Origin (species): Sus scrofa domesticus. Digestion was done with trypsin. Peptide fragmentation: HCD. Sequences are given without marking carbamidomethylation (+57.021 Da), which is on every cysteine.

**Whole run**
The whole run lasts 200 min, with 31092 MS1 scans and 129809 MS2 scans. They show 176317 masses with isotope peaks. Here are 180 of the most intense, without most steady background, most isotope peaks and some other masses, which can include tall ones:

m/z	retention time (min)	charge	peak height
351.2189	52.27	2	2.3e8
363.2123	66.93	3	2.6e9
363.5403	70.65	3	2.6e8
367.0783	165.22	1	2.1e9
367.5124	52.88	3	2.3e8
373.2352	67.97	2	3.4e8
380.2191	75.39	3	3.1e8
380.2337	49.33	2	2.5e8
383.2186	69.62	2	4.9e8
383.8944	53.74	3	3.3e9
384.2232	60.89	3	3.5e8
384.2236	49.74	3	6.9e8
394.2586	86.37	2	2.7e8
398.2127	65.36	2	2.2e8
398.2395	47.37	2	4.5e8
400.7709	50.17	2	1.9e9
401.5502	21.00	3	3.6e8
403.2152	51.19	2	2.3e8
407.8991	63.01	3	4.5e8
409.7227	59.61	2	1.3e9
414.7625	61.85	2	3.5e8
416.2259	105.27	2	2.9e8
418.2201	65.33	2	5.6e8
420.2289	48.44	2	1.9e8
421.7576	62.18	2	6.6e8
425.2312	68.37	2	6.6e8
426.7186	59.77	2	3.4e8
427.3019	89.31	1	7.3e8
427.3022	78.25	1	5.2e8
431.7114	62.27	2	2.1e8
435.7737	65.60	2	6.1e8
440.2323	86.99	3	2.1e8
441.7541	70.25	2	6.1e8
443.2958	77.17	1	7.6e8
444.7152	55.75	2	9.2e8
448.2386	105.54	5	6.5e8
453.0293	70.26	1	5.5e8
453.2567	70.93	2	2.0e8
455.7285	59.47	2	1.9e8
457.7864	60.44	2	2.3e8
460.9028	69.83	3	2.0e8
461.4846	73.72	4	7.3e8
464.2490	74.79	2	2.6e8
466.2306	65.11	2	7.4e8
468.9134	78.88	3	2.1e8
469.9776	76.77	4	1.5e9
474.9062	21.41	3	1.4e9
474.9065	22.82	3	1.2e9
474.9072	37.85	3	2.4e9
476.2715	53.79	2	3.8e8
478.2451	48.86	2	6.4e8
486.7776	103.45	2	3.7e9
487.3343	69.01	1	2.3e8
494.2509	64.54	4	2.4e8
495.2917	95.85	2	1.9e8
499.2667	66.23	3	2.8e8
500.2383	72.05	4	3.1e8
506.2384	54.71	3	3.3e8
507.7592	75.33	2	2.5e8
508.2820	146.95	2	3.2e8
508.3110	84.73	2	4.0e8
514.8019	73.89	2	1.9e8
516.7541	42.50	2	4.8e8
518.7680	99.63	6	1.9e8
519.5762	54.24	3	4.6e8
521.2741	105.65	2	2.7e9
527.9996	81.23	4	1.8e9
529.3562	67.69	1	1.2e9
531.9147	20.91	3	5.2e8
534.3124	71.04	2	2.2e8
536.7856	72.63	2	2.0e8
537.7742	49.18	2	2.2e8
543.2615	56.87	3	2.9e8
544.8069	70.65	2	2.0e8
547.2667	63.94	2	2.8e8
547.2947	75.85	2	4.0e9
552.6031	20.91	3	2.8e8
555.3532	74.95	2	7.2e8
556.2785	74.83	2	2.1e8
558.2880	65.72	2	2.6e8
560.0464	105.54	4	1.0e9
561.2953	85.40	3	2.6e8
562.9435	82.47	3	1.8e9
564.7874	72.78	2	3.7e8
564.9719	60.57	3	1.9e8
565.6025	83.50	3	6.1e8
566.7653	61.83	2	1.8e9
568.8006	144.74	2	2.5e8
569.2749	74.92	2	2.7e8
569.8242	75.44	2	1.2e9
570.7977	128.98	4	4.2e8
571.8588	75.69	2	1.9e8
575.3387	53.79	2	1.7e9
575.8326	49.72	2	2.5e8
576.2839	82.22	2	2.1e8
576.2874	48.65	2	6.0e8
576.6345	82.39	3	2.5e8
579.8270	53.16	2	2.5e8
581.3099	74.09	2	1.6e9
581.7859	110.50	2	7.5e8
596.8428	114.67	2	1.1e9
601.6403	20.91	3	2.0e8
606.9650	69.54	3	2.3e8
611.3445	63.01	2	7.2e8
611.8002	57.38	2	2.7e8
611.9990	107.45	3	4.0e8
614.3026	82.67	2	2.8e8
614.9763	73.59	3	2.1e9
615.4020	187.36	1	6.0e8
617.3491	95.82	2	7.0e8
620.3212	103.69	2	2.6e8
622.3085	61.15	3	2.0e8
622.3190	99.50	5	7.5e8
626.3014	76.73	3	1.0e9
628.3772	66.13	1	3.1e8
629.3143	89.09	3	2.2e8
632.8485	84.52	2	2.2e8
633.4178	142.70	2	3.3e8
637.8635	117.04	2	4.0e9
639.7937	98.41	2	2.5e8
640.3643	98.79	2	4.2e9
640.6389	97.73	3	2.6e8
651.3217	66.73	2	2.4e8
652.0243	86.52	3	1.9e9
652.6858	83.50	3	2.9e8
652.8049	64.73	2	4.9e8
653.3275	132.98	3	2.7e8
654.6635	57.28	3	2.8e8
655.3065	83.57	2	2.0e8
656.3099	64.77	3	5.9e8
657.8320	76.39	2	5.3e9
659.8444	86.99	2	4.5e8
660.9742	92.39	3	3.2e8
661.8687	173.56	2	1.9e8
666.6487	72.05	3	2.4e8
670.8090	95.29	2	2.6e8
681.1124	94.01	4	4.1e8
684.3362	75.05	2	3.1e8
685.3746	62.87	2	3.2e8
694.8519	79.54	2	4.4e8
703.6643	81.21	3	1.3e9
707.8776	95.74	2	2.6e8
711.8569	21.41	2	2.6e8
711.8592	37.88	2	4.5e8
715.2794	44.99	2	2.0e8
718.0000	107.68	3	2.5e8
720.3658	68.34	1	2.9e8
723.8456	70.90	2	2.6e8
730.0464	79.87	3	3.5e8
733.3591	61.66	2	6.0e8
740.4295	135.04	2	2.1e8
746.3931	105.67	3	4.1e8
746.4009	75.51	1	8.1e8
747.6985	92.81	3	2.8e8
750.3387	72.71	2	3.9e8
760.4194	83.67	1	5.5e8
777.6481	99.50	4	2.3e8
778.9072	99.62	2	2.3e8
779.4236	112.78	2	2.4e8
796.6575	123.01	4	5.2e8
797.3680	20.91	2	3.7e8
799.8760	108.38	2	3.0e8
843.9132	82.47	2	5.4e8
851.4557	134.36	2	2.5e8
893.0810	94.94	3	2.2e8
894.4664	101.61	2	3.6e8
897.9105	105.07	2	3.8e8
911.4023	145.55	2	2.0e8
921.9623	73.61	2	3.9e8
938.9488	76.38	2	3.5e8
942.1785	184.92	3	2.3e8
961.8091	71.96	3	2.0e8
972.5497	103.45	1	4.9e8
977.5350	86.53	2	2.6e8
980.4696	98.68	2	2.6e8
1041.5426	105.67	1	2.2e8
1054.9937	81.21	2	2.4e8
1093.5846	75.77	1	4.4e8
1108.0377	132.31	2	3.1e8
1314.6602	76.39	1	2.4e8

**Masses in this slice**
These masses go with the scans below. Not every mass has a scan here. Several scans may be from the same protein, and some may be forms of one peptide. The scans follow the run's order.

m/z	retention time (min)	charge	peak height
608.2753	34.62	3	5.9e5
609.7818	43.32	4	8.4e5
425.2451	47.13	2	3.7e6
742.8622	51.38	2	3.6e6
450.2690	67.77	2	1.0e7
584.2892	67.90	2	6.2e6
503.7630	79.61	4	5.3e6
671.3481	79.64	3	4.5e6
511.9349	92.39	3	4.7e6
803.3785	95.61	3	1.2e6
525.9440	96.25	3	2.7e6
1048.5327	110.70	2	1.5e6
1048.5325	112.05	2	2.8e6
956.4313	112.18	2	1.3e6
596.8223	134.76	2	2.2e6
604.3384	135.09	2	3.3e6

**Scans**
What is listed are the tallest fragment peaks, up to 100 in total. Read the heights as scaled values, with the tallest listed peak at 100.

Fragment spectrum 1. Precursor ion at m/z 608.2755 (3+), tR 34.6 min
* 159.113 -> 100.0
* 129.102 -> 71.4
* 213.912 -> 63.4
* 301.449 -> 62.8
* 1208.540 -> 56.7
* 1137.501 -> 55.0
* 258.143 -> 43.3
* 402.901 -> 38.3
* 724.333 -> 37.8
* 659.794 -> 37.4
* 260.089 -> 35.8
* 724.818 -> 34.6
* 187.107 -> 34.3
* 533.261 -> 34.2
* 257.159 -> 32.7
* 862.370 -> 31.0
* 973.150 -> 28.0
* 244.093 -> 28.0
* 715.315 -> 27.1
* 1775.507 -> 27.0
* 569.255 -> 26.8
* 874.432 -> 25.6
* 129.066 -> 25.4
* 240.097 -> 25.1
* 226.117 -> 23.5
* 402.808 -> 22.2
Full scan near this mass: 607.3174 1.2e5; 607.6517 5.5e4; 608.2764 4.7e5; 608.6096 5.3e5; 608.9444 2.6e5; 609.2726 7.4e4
Peak identities: {"y9": 1137.501, "y9^2+": 569.255, "y10 +A": 1208.540, "y15^2+": 862.370, "b2 +VS": 187.107, "y1-18": 129.102, "y2-18": 257.159, "y2-17": 258.143, "y11-18^2+": 659.794, "b3-18": 226.117, "a2": 159.113, "DQ internal": 244.093}
Proposed peptide: VSGDQQADTEMKEEQK - fairly confident
Source protein: peptidylprolyl isomerase (A0A4X1UM18)

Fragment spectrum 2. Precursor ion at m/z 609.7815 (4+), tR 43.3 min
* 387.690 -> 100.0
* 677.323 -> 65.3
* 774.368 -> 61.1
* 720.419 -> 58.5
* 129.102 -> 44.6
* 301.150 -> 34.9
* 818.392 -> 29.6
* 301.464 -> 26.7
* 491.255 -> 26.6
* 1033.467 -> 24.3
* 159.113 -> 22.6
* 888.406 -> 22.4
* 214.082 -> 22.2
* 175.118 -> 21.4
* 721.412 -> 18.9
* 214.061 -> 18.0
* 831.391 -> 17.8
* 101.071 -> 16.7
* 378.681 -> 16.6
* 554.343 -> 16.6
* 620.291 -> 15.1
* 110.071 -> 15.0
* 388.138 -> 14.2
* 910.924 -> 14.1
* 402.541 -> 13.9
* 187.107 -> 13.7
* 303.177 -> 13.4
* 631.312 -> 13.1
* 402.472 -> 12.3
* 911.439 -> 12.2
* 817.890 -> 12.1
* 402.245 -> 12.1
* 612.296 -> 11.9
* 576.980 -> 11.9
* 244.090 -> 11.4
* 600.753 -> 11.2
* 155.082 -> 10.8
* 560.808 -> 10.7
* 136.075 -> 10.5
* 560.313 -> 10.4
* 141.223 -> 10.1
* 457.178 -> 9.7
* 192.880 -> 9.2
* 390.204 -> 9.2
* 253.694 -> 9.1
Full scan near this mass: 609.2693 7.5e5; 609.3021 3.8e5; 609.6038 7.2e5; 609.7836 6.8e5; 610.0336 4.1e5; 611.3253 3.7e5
Peak identities: {"y1 +R": 175.118, "y3 +AG": 303.177, "y4 +V": 402.245, "y6 +ND": 631.312, "y14^2+": 817.890, "y16^2+ +AD": 910.924, "b2 +VS": 187.107, "a2": 159.113, "immonium Q": 101.071, "y14^2+ 13C": 818.392}
Proposed peptide: VSGDQQADTEMKEEQKNDVAGR at M+1 - fairly confident
Source protein: peptidylprolyl isomerase (A0A4X1UM18)

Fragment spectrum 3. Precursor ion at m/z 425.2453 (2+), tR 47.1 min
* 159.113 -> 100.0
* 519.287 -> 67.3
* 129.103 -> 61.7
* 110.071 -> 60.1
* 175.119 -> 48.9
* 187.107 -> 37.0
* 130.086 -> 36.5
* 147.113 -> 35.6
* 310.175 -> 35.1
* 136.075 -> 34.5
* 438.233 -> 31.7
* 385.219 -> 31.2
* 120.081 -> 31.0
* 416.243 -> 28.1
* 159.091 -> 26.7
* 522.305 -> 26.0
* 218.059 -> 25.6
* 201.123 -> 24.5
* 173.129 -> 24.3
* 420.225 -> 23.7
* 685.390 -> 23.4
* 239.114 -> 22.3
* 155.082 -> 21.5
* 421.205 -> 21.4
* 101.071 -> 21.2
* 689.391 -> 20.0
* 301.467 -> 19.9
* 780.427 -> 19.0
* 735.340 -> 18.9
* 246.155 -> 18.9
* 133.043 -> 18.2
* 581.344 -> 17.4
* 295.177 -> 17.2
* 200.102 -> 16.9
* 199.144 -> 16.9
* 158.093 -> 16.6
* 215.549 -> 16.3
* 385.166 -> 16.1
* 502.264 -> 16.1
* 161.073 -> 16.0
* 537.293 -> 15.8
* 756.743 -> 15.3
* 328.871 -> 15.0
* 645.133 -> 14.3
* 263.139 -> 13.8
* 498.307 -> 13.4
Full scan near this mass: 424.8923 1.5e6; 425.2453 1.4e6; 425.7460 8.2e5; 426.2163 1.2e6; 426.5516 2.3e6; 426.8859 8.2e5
Peak identities: {"y1 +K": 147.113, "y2 +Y": 310.175, "y3 +Q": 438.233, "b2 +QA": 200.102, "y1-18": 129.103, "y1-17": 130.086, "y3-18": 420.225, "y3-17": 421.205, "y4-18": 519.287, "b3-18": 295.177, "b5-18": 522.305, "a1": 101.071, "prec-18^2+": 416.243, "immonium Y": 136.075}
Proposed peptide: QALVQYK - fairly confident
Source protein: peptidylprolyl isomerase (A0A4X1UM18)

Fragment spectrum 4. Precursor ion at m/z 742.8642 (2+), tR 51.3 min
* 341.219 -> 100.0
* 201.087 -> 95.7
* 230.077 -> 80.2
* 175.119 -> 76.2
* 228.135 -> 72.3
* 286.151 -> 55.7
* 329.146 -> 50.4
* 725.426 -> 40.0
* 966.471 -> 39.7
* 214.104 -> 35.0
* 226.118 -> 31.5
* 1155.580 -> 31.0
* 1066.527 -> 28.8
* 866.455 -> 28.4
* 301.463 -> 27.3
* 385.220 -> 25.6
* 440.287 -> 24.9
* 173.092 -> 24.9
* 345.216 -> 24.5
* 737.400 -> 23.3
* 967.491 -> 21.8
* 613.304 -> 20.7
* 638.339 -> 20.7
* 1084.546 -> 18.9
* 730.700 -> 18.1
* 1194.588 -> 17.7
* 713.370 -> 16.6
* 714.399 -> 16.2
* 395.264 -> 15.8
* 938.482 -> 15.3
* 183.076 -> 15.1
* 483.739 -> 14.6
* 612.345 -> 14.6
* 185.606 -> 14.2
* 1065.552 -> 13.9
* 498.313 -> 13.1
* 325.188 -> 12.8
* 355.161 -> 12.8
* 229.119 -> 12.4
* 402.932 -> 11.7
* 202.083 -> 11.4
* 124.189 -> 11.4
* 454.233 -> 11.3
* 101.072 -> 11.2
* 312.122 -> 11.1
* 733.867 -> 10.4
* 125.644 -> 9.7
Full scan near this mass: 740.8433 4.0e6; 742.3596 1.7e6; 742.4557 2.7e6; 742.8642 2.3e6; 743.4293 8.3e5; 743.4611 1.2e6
Peak identities: {"y10": 1084.546, "y11 +A": 1155.580, "b2 +ND": 230.077, "b3 +V": 329.146, "b6 +AGR": 613.304, "b9 +QPQ": 966.471, "b9^2+": 483.739, "b10 +V": 1065.552, "b11 +E": 1194.588, "y2-18": 201.087, "y10-18": 1066.527, "b3-17": 312.122, "a2": 202.083, "a9": 938.482, "VAG internal": 228.135, "PQV internal": 325.188, "PQVE internal": 454.233, "immonium Q": 101.072}
Proposed peptide: NDVAGRQPQVEAEA at M+1 - confident
Source protein: peptidylprolyl isomerase (A0A4X1UM18)

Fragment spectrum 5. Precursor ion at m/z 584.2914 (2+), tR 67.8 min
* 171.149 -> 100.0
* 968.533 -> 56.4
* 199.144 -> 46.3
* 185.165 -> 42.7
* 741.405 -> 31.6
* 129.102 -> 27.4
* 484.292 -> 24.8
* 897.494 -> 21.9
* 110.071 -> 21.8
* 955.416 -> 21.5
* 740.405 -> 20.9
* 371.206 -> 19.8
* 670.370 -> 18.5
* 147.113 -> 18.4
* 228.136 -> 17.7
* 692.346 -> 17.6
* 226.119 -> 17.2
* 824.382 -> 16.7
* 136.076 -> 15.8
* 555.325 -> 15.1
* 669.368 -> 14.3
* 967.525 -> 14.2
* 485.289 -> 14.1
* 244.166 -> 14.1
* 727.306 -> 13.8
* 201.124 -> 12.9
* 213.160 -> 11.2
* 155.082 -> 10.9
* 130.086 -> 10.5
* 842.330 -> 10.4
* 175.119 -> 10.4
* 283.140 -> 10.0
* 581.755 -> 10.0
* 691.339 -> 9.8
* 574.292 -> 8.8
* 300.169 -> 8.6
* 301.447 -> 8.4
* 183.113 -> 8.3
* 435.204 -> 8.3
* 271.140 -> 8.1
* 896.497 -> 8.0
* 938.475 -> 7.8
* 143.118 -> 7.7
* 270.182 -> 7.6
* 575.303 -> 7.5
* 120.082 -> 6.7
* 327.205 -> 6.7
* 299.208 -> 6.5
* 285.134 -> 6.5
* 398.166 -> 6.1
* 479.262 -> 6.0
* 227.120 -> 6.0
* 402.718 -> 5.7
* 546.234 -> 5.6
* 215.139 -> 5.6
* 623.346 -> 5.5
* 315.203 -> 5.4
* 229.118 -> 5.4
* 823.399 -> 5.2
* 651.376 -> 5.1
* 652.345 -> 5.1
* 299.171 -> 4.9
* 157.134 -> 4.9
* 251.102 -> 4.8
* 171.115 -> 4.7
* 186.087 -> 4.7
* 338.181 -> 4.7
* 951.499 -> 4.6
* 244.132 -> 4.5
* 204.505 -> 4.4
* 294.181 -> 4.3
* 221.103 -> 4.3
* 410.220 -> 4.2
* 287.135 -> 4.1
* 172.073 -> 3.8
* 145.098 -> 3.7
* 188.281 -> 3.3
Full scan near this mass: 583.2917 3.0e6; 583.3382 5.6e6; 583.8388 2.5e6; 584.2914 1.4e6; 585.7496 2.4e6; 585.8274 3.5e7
Peak identities: {"y1 +K": 147.113, "y3 +CQ": 435.204, "y5 +YE": 727.306, "y6 +D": 842.330, "y7 +L": 955.416, "b2 +VI": 213.160, "y1-18": 129.102, "y1-17": 130.086, "y4-18": 546.234, "a2": 185.165, "immonium Y": 136.076}
Proposed peptide: VILDYECQK - confident
Source protein: Purine nucleoside phosphorylase (PNP, A0A8D2CDT2)

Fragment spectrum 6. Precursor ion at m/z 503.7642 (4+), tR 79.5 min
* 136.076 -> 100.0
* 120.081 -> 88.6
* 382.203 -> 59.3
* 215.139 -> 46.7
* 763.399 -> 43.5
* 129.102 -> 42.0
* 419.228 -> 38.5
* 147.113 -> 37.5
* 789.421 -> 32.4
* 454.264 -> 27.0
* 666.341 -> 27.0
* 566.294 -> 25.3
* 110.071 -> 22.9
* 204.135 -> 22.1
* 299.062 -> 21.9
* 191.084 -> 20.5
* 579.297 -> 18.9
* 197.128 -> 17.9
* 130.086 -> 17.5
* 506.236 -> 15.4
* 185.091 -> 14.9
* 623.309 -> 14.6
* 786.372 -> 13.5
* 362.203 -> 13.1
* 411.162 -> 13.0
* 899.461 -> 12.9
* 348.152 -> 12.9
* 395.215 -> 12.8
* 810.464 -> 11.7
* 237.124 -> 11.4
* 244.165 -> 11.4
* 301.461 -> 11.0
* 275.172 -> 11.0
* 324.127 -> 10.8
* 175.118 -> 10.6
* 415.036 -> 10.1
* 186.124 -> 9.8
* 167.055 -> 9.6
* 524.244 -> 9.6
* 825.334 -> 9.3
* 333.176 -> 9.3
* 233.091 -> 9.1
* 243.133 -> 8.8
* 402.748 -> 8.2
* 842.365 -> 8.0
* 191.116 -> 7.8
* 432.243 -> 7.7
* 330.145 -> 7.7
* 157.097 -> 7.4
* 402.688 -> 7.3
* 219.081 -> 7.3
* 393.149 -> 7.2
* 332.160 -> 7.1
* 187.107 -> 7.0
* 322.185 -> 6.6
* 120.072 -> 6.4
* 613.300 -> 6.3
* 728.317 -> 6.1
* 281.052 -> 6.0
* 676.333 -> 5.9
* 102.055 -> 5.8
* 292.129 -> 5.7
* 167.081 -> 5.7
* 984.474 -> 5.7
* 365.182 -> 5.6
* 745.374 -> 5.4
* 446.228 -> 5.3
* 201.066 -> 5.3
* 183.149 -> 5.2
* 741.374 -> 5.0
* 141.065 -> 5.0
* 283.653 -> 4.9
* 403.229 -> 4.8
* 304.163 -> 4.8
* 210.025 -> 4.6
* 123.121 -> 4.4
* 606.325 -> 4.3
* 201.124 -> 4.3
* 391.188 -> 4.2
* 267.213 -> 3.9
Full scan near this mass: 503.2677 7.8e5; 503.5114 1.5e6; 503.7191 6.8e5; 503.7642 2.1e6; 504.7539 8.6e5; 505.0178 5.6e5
Peak identities: {"y1 +K": 147.113, "y2 +G": 204.135, "y3 +A": 275.172, "y4 +S": 362.203, "y5 +G": 419.228, "y6 +F": 566.294, "y6^2+": 283.653, "y10": 984.474, "b3 +GEH": 324.127, "b4 +S": 411.162, "b5 +I": 524.244, "b6 +V": 623.309, "b7 +Y": 786.372, "b8 +L": 899.461, "b11^2+ +KPS": 606.325, "y1-18": 129.102, "y1-17": 130.086, "y2-18": 186.124, "y2-17": 187.107, "b4-18": 393.149, "b5-18": 506.236, "PS-28 internal": 157.097, "PS-18 internal": 167.081, "PS internal": 185.091, "SI internal": 201.124, "FGS internal": 292.129, "immonium E": 102.055, "immonium H": 110.071, "immonium F": 120.081, "immonium Y": 136.076}
Proposed peptide: GEHSIVYLKPSYAFGSAGK at M+1 - confident
Source protein: peptidylprolyl isomerase (A0A4X1UM18)

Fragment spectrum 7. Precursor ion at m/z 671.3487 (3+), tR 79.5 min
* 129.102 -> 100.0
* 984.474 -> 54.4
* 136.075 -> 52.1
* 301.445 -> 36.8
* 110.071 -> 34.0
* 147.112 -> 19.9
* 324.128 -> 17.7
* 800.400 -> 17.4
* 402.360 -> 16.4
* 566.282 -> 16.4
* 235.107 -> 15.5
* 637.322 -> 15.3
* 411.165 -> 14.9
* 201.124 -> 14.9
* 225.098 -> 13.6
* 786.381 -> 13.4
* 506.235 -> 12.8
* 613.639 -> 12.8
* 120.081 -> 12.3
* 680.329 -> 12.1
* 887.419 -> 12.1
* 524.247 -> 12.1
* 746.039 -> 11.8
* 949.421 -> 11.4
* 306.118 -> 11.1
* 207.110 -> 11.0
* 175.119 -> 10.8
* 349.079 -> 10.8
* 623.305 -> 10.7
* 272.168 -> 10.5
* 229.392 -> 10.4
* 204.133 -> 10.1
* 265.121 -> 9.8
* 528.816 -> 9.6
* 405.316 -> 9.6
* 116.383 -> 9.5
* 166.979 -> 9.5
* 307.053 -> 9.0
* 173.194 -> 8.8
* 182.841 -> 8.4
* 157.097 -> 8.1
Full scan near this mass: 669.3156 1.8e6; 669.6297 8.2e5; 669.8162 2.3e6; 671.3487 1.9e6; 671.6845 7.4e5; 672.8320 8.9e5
Peak identities: {"y1 +K": 147.112, "y2 +G": 204.133, "y6": 566.282, "y7 +A": 637.322, "y8 +Y": 800.400, "y9 +S": 887.419, "y10 +P": 984.474, "b3 +GEH": 324.128, "b4 +S": 411.165, "b5 +I": 524.247, "b6 +V": 623.305, "b7 +Y": 786.381, "y1-18": 129.102, "b3-18": 306.118, "b5-18": 506.235, "SI internal": 201.124, "YA-28 internal": 207.110, "HS internal": 225.098, "YA internal": 235.107, "immonium H": 110.071, "immonium F": 120.081, "immonium Y": 136.075}
Proposed peptide: GEHSIVYLKPSYAFGSAGK at M+1 - confident
Source protein: peptidylprolyl isomerase (A0A4X1UM18)

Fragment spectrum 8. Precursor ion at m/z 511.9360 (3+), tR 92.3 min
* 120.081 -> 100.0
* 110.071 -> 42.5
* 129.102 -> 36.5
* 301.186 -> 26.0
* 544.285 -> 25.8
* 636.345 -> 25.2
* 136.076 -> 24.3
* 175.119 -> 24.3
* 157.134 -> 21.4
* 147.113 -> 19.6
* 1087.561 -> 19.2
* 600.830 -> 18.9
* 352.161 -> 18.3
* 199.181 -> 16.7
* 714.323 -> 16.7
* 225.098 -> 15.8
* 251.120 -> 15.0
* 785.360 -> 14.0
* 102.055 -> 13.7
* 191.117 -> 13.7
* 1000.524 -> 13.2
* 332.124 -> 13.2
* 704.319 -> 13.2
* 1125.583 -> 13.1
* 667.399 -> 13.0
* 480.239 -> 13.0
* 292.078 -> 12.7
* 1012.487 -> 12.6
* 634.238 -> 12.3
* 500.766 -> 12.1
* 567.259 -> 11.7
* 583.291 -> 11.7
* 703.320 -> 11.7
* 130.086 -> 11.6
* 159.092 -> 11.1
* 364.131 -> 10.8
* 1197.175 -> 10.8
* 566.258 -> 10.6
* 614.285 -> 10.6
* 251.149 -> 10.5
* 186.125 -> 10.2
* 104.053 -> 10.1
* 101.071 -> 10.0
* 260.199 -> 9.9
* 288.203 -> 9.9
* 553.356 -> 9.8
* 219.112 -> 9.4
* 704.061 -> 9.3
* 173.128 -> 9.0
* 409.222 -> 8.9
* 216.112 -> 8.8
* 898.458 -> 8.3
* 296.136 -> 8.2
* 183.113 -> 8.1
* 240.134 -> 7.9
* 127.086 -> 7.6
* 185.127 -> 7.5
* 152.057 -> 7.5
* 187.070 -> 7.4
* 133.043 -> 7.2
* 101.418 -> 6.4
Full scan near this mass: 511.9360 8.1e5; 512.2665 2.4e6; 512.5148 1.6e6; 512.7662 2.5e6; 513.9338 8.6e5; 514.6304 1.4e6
Peak identities: {"y1 +K": 147.113, "y2 +L": 260.199, "y4 +CY": 583.291, "y5 +M": 714.323, "y6 +A": 785.360, "y7 +L": 898.458, "y8 +N": 1012.487, "y9 +L": 1125.583, "b2 +LA": 185.127, "b4 +SH": 409.222, "b6 +LN": 636.345, "y1-18": 129.102, "y1-17": 130.086, "y4-17": 566.258, "a2": 157.134, "ASH internal": 296.136, "immonium M": 104.053, "immonium H": 110.071, "immonium C(cam)": 133.043, "immonium Y": 136.076}
Proposed peptide: LASHLNLAMCYLK - confident
Source protein: peptidylprolyl isomerase (A0A4X1UM18)

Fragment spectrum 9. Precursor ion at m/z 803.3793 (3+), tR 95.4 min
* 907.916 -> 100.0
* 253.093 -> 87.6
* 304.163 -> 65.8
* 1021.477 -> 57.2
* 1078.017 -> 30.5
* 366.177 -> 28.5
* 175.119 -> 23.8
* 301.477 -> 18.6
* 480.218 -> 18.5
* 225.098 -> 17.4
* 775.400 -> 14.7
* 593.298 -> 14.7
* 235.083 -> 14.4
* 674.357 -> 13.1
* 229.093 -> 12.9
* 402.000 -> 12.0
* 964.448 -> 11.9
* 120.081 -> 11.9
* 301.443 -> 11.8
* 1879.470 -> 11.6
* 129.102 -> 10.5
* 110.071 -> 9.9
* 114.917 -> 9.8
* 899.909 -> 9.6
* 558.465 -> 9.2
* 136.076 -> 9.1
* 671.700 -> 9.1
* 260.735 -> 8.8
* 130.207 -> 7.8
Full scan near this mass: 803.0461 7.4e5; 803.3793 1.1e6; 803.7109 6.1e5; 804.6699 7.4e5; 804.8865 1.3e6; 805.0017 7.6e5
Peak identities: {"y1 +R": 175.119, "y2 +E": 304.163, "y16^2+": 907.916, "y17^2+ +L": 964.448, "y18^2+ +N": 1021.477, "y19^2+ +I": 1078.017, "b2 +DH": 253.093, "b3 +I": 366.177, "b4 +N": 480.218, "b5 +L": 593.298, "b2-18": 235.083, "a2": 225.098, "immonium H": 110.071, "immonium F": 120.081}
Proposed peptide: DHINLPGFCGENPLRGPNDER at M+1 - fairly confident
Source protein: Purine nucleoside phosphorylase (PNP, A0A8D2CDT2)

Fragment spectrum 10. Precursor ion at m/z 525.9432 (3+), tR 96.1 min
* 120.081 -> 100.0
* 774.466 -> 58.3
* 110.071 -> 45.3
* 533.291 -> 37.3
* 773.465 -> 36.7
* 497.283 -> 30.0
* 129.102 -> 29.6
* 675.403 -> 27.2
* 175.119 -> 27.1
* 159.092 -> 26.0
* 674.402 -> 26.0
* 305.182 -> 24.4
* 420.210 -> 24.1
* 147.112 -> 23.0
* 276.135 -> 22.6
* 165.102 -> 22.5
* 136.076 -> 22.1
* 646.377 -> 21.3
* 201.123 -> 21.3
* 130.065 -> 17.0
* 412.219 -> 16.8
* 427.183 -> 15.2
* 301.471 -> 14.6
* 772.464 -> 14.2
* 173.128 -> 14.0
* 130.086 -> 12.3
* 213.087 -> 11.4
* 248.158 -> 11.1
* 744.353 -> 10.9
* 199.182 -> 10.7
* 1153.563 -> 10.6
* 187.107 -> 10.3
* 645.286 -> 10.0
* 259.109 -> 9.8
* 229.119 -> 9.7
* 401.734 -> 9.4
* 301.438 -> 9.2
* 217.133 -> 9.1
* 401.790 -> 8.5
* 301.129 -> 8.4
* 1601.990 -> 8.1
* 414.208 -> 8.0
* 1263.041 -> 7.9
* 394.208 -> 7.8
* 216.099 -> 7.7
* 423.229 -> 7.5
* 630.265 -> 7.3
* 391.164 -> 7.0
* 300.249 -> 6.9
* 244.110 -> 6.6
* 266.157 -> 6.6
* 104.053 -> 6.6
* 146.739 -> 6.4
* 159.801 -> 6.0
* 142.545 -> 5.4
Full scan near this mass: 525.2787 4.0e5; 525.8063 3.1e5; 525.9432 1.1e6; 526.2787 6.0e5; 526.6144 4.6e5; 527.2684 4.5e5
Peak identities: {"y1 +K": 147.112, "y2 +T": 248.158, "y3 +G": 305.182, "y4 +D": 420.210, "y5 +L": 533.291, "y6 +L": 646.377, "b2 +VS": 187.107, "b4 +VH": 423.229, "y1-18": 129.102, "y1-17": 130.086, "immonium H": 110.071, "immonium Y": 136.076, "immonium W": 159.092}
Proposed peptide: VSVHYTGWLLDGTK - confident
Source protein: peptidylprolyl isomerase (A0A4X1UM18)

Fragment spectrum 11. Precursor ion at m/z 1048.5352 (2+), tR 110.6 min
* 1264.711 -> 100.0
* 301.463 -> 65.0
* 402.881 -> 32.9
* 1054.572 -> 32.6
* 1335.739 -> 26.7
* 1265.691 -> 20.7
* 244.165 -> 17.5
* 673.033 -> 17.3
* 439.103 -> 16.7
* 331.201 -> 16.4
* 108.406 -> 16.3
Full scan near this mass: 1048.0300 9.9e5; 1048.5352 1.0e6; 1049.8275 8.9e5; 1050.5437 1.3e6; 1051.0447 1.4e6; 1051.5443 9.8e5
Peak identities: {"y2 +PK": 244.165, "y3 +S": 331.201, "y10": 1054.572, "y12 +PL": 1264.711, "y13 +A": 1335.739}
Proposed peptide: TAEN(deam)GAQSAPLPLEGVDISPK at M+1 - leaning; alternatively TAENGAQSAPLPLEGVDISPK at M+2 - doubtful
The extra dalton could be deamidation or an isotope peak.
Source protein: peptidylprolyl isomerase (A0A4X1UM18)

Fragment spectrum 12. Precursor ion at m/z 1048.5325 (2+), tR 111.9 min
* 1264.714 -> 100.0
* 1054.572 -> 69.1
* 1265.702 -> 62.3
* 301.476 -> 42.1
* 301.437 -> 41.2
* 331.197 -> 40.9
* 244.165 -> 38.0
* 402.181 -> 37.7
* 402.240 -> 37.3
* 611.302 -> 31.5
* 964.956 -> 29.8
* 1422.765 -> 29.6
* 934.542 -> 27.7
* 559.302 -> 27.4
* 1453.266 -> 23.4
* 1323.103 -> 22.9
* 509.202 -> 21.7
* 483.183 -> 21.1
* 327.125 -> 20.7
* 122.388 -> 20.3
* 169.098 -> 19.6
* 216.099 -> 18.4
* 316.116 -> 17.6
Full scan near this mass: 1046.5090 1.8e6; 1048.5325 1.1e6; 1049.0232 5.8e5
Peak identities: {"y2 +PK": 244.165, "y3 +S": 331.197, "y5 +DI": 559.302, "y10": 1054.572, "y12 +PL": 1264.714, "y14 +SA": 1422.765, "PLEGVD internal": 611.302}
Proposed peptide: TAEN(deam)GAQSAPLPLEGVDISPK at M+1 - fairly confident; alternatively TAENGAQ(deam)SAPLPLEGVDISPK at M+1 - doubtful
Source protein: peptidylprolyl isomerase (A0A4X1UM18)

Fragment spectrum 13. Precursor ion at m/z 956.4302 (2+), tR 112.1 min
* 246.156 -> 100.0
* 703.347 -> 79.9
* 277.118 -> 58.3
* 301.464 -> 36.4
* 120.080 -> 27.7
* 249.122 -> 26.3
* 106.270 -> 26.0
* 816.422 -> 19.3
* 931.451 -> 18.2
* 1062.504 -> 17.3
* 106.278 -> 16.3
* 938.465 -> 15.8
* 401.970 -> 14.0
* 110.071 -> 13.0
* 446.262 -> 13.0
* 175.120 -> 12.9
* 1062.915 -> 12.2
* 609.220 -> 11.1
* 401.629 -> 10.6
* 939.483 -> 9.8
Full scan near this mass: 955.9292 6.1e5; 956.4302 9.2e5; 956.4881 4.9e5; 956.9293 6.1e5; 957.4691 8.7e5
Peak identities: {"y4": 446.262, "y6 +PC": 703.347, "y7 +L": 816.422, "y8 +D": 931.451, "y9 +M": 1062.504, "b2 +FE": 277.118, "a2": 249.122, "immonium F": 120.080}
Proposed peptide: FEVGEGETMDLPCGLEK at M+1 - fairly confident
Source protein: peptidylprolyl isomerase (A0A4X1UM18)

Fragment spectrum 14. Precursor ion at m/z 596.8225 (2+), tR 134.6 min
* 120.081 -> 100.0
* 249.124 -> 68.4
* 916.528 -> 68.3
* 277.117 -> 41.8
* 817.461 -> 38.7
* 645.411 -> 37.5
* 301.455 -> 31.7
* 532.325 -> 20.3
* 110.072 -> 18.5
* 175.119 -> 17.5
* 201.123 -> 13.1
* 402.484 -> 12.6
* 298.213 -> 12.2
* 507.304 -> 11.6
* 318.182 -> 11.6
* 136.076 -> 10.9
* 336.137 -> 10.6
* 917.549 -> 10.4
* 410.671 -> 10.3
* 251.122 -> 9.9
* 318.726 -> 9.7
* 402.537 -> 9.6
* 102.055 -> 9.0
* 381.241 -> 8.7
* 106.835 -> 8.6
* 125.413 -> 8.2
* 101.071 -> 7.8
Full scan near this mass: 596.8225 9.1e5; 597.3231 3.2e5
Peak identities: {"y1 +R": 175.119, "y4 +MLI": 532.325, "y5 +I": 645.411, "y7 +GD": 817.461, "y8 +V": 916.528, "b2 +FE": 277.117, "a2": 249.124, "immonium E": 102.055, "immonium F": 120.081}
Proposed peptide: FEVGDIMLIR - confident
Source protein: Purine nucleoside phosphorylase (PNP, A0A8D2CDT2)

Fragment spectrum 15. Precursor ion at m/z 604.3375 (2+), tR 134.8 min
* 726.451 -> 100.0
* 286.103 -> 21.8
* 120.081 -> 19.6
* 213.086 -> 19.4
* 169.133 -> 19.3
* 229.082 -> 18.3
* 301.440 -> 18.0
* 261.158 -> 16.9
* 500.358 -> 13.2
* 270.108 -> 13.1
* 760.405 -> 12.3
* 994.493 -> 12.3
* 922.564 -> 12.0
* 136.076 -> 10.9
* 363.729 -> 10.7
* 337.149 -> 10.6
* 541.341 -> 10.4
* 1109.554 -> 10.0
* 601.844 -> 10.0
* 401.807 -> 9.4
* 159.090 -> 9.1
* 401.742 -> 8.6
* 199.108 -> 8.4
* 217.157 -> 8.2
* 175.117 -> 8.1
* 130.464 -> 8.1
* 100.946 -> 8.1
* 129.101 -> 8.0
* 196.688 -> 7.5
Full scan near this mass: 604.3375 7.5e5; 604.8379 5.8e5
Peak identities: {"y1 +R": 175.117, "y4 +VLL": 500.358, "y6 +PE": 726.451, "y6^2+": 363.729, "y8 +PV": 922.564, "b2 +(ac)-AD": 229.082, "b3 +G": 286.103, "DGP internal": 270.108}
Proposed peptide: (ac)-ADGPVPEVLLR - confident
Source protein: Phenylalanine--tRNA ligase alpha subunit (A0A8D1I4M4)

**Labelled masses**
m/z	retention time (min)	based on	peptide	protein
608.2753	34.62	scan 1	VSGDQQADTEMKEEQK	peptidylprolyl isomerase (A0A4X1UM18)
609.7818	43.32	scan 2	VSGDQQADTEMKEEQKNDVAGR at M+1	peptidylprolyl isomerase (A0A4X1UM18)
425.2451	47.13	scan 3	QALVQYK	peptidylprolyl isomerase (A0A4X1UM18)
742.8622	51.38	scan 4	NDVAGRQPQVEAEA at M+1	peptidylprolyl isomerase (A0A4X1UM18)
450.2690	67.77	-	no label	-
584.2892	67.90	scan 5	VILDYECQK	PNP
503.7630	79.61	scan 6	GEHSIVYLKPSYAFGSAGK at M+1	peptidylprolyl isomerase (A0A4X1UM18)
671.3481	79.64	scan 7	GEHSIVYLKPSYAFGSAGK at M+1	peptidylprolyl isomerase (A0A4X1UM18)
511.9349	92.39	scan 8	LASHLNLAMCYLK	peptidylprolyl isomerase (A0A4X1UM18)
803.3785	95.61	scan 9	DHINLPGFCGENPLRGPNDER at M+1	PNP
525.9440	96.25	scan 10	VSVHYTGWLLDGTK	peptidylprolyl isomerase (A0A4X1UM18)
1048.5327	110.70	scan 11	TAEN(deam)GAQSAPLPLEGVDISPK at M+1 (uncertain)	peptidylprolyl isomerase (A0A4X1UM18)
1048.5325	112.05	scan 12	TAEN(deam)GAQSAPLPLEGVDISPK at M+1	peptidylprolyl isomerase (A0A4X1UM18)
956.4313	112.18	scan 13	FEVGEGETMDLPCGLEK at M+1	peptidylprolyl isomerase (A0A4X1UM18)
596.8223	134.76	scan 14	FEVGDIMLIR	PNP
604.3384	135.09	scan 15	(ac)-ADGPVPEVLLR	Phenylalanine--tRNA ligase alpha subunit (A0A8D1I4M4)

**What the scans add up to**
- Scans 1, 2, 3, 4, 6, 7, 8, 10, 11, 12 and 13: 9 peptides of peptidylprolyl isomerase (A0A4X1UM18). These scans cover residues 8-28, 53-66, 190-206, 214-232, 288-294, 319-331 and 427-456 of its 456 residues.
- Scans 5, 9 and 14: 3 peptides of Purine nucleoside phosphorylase (PNP, A0A8D2CDT2). These scans cover residues 139-169 and 260-268 of its 303 residues.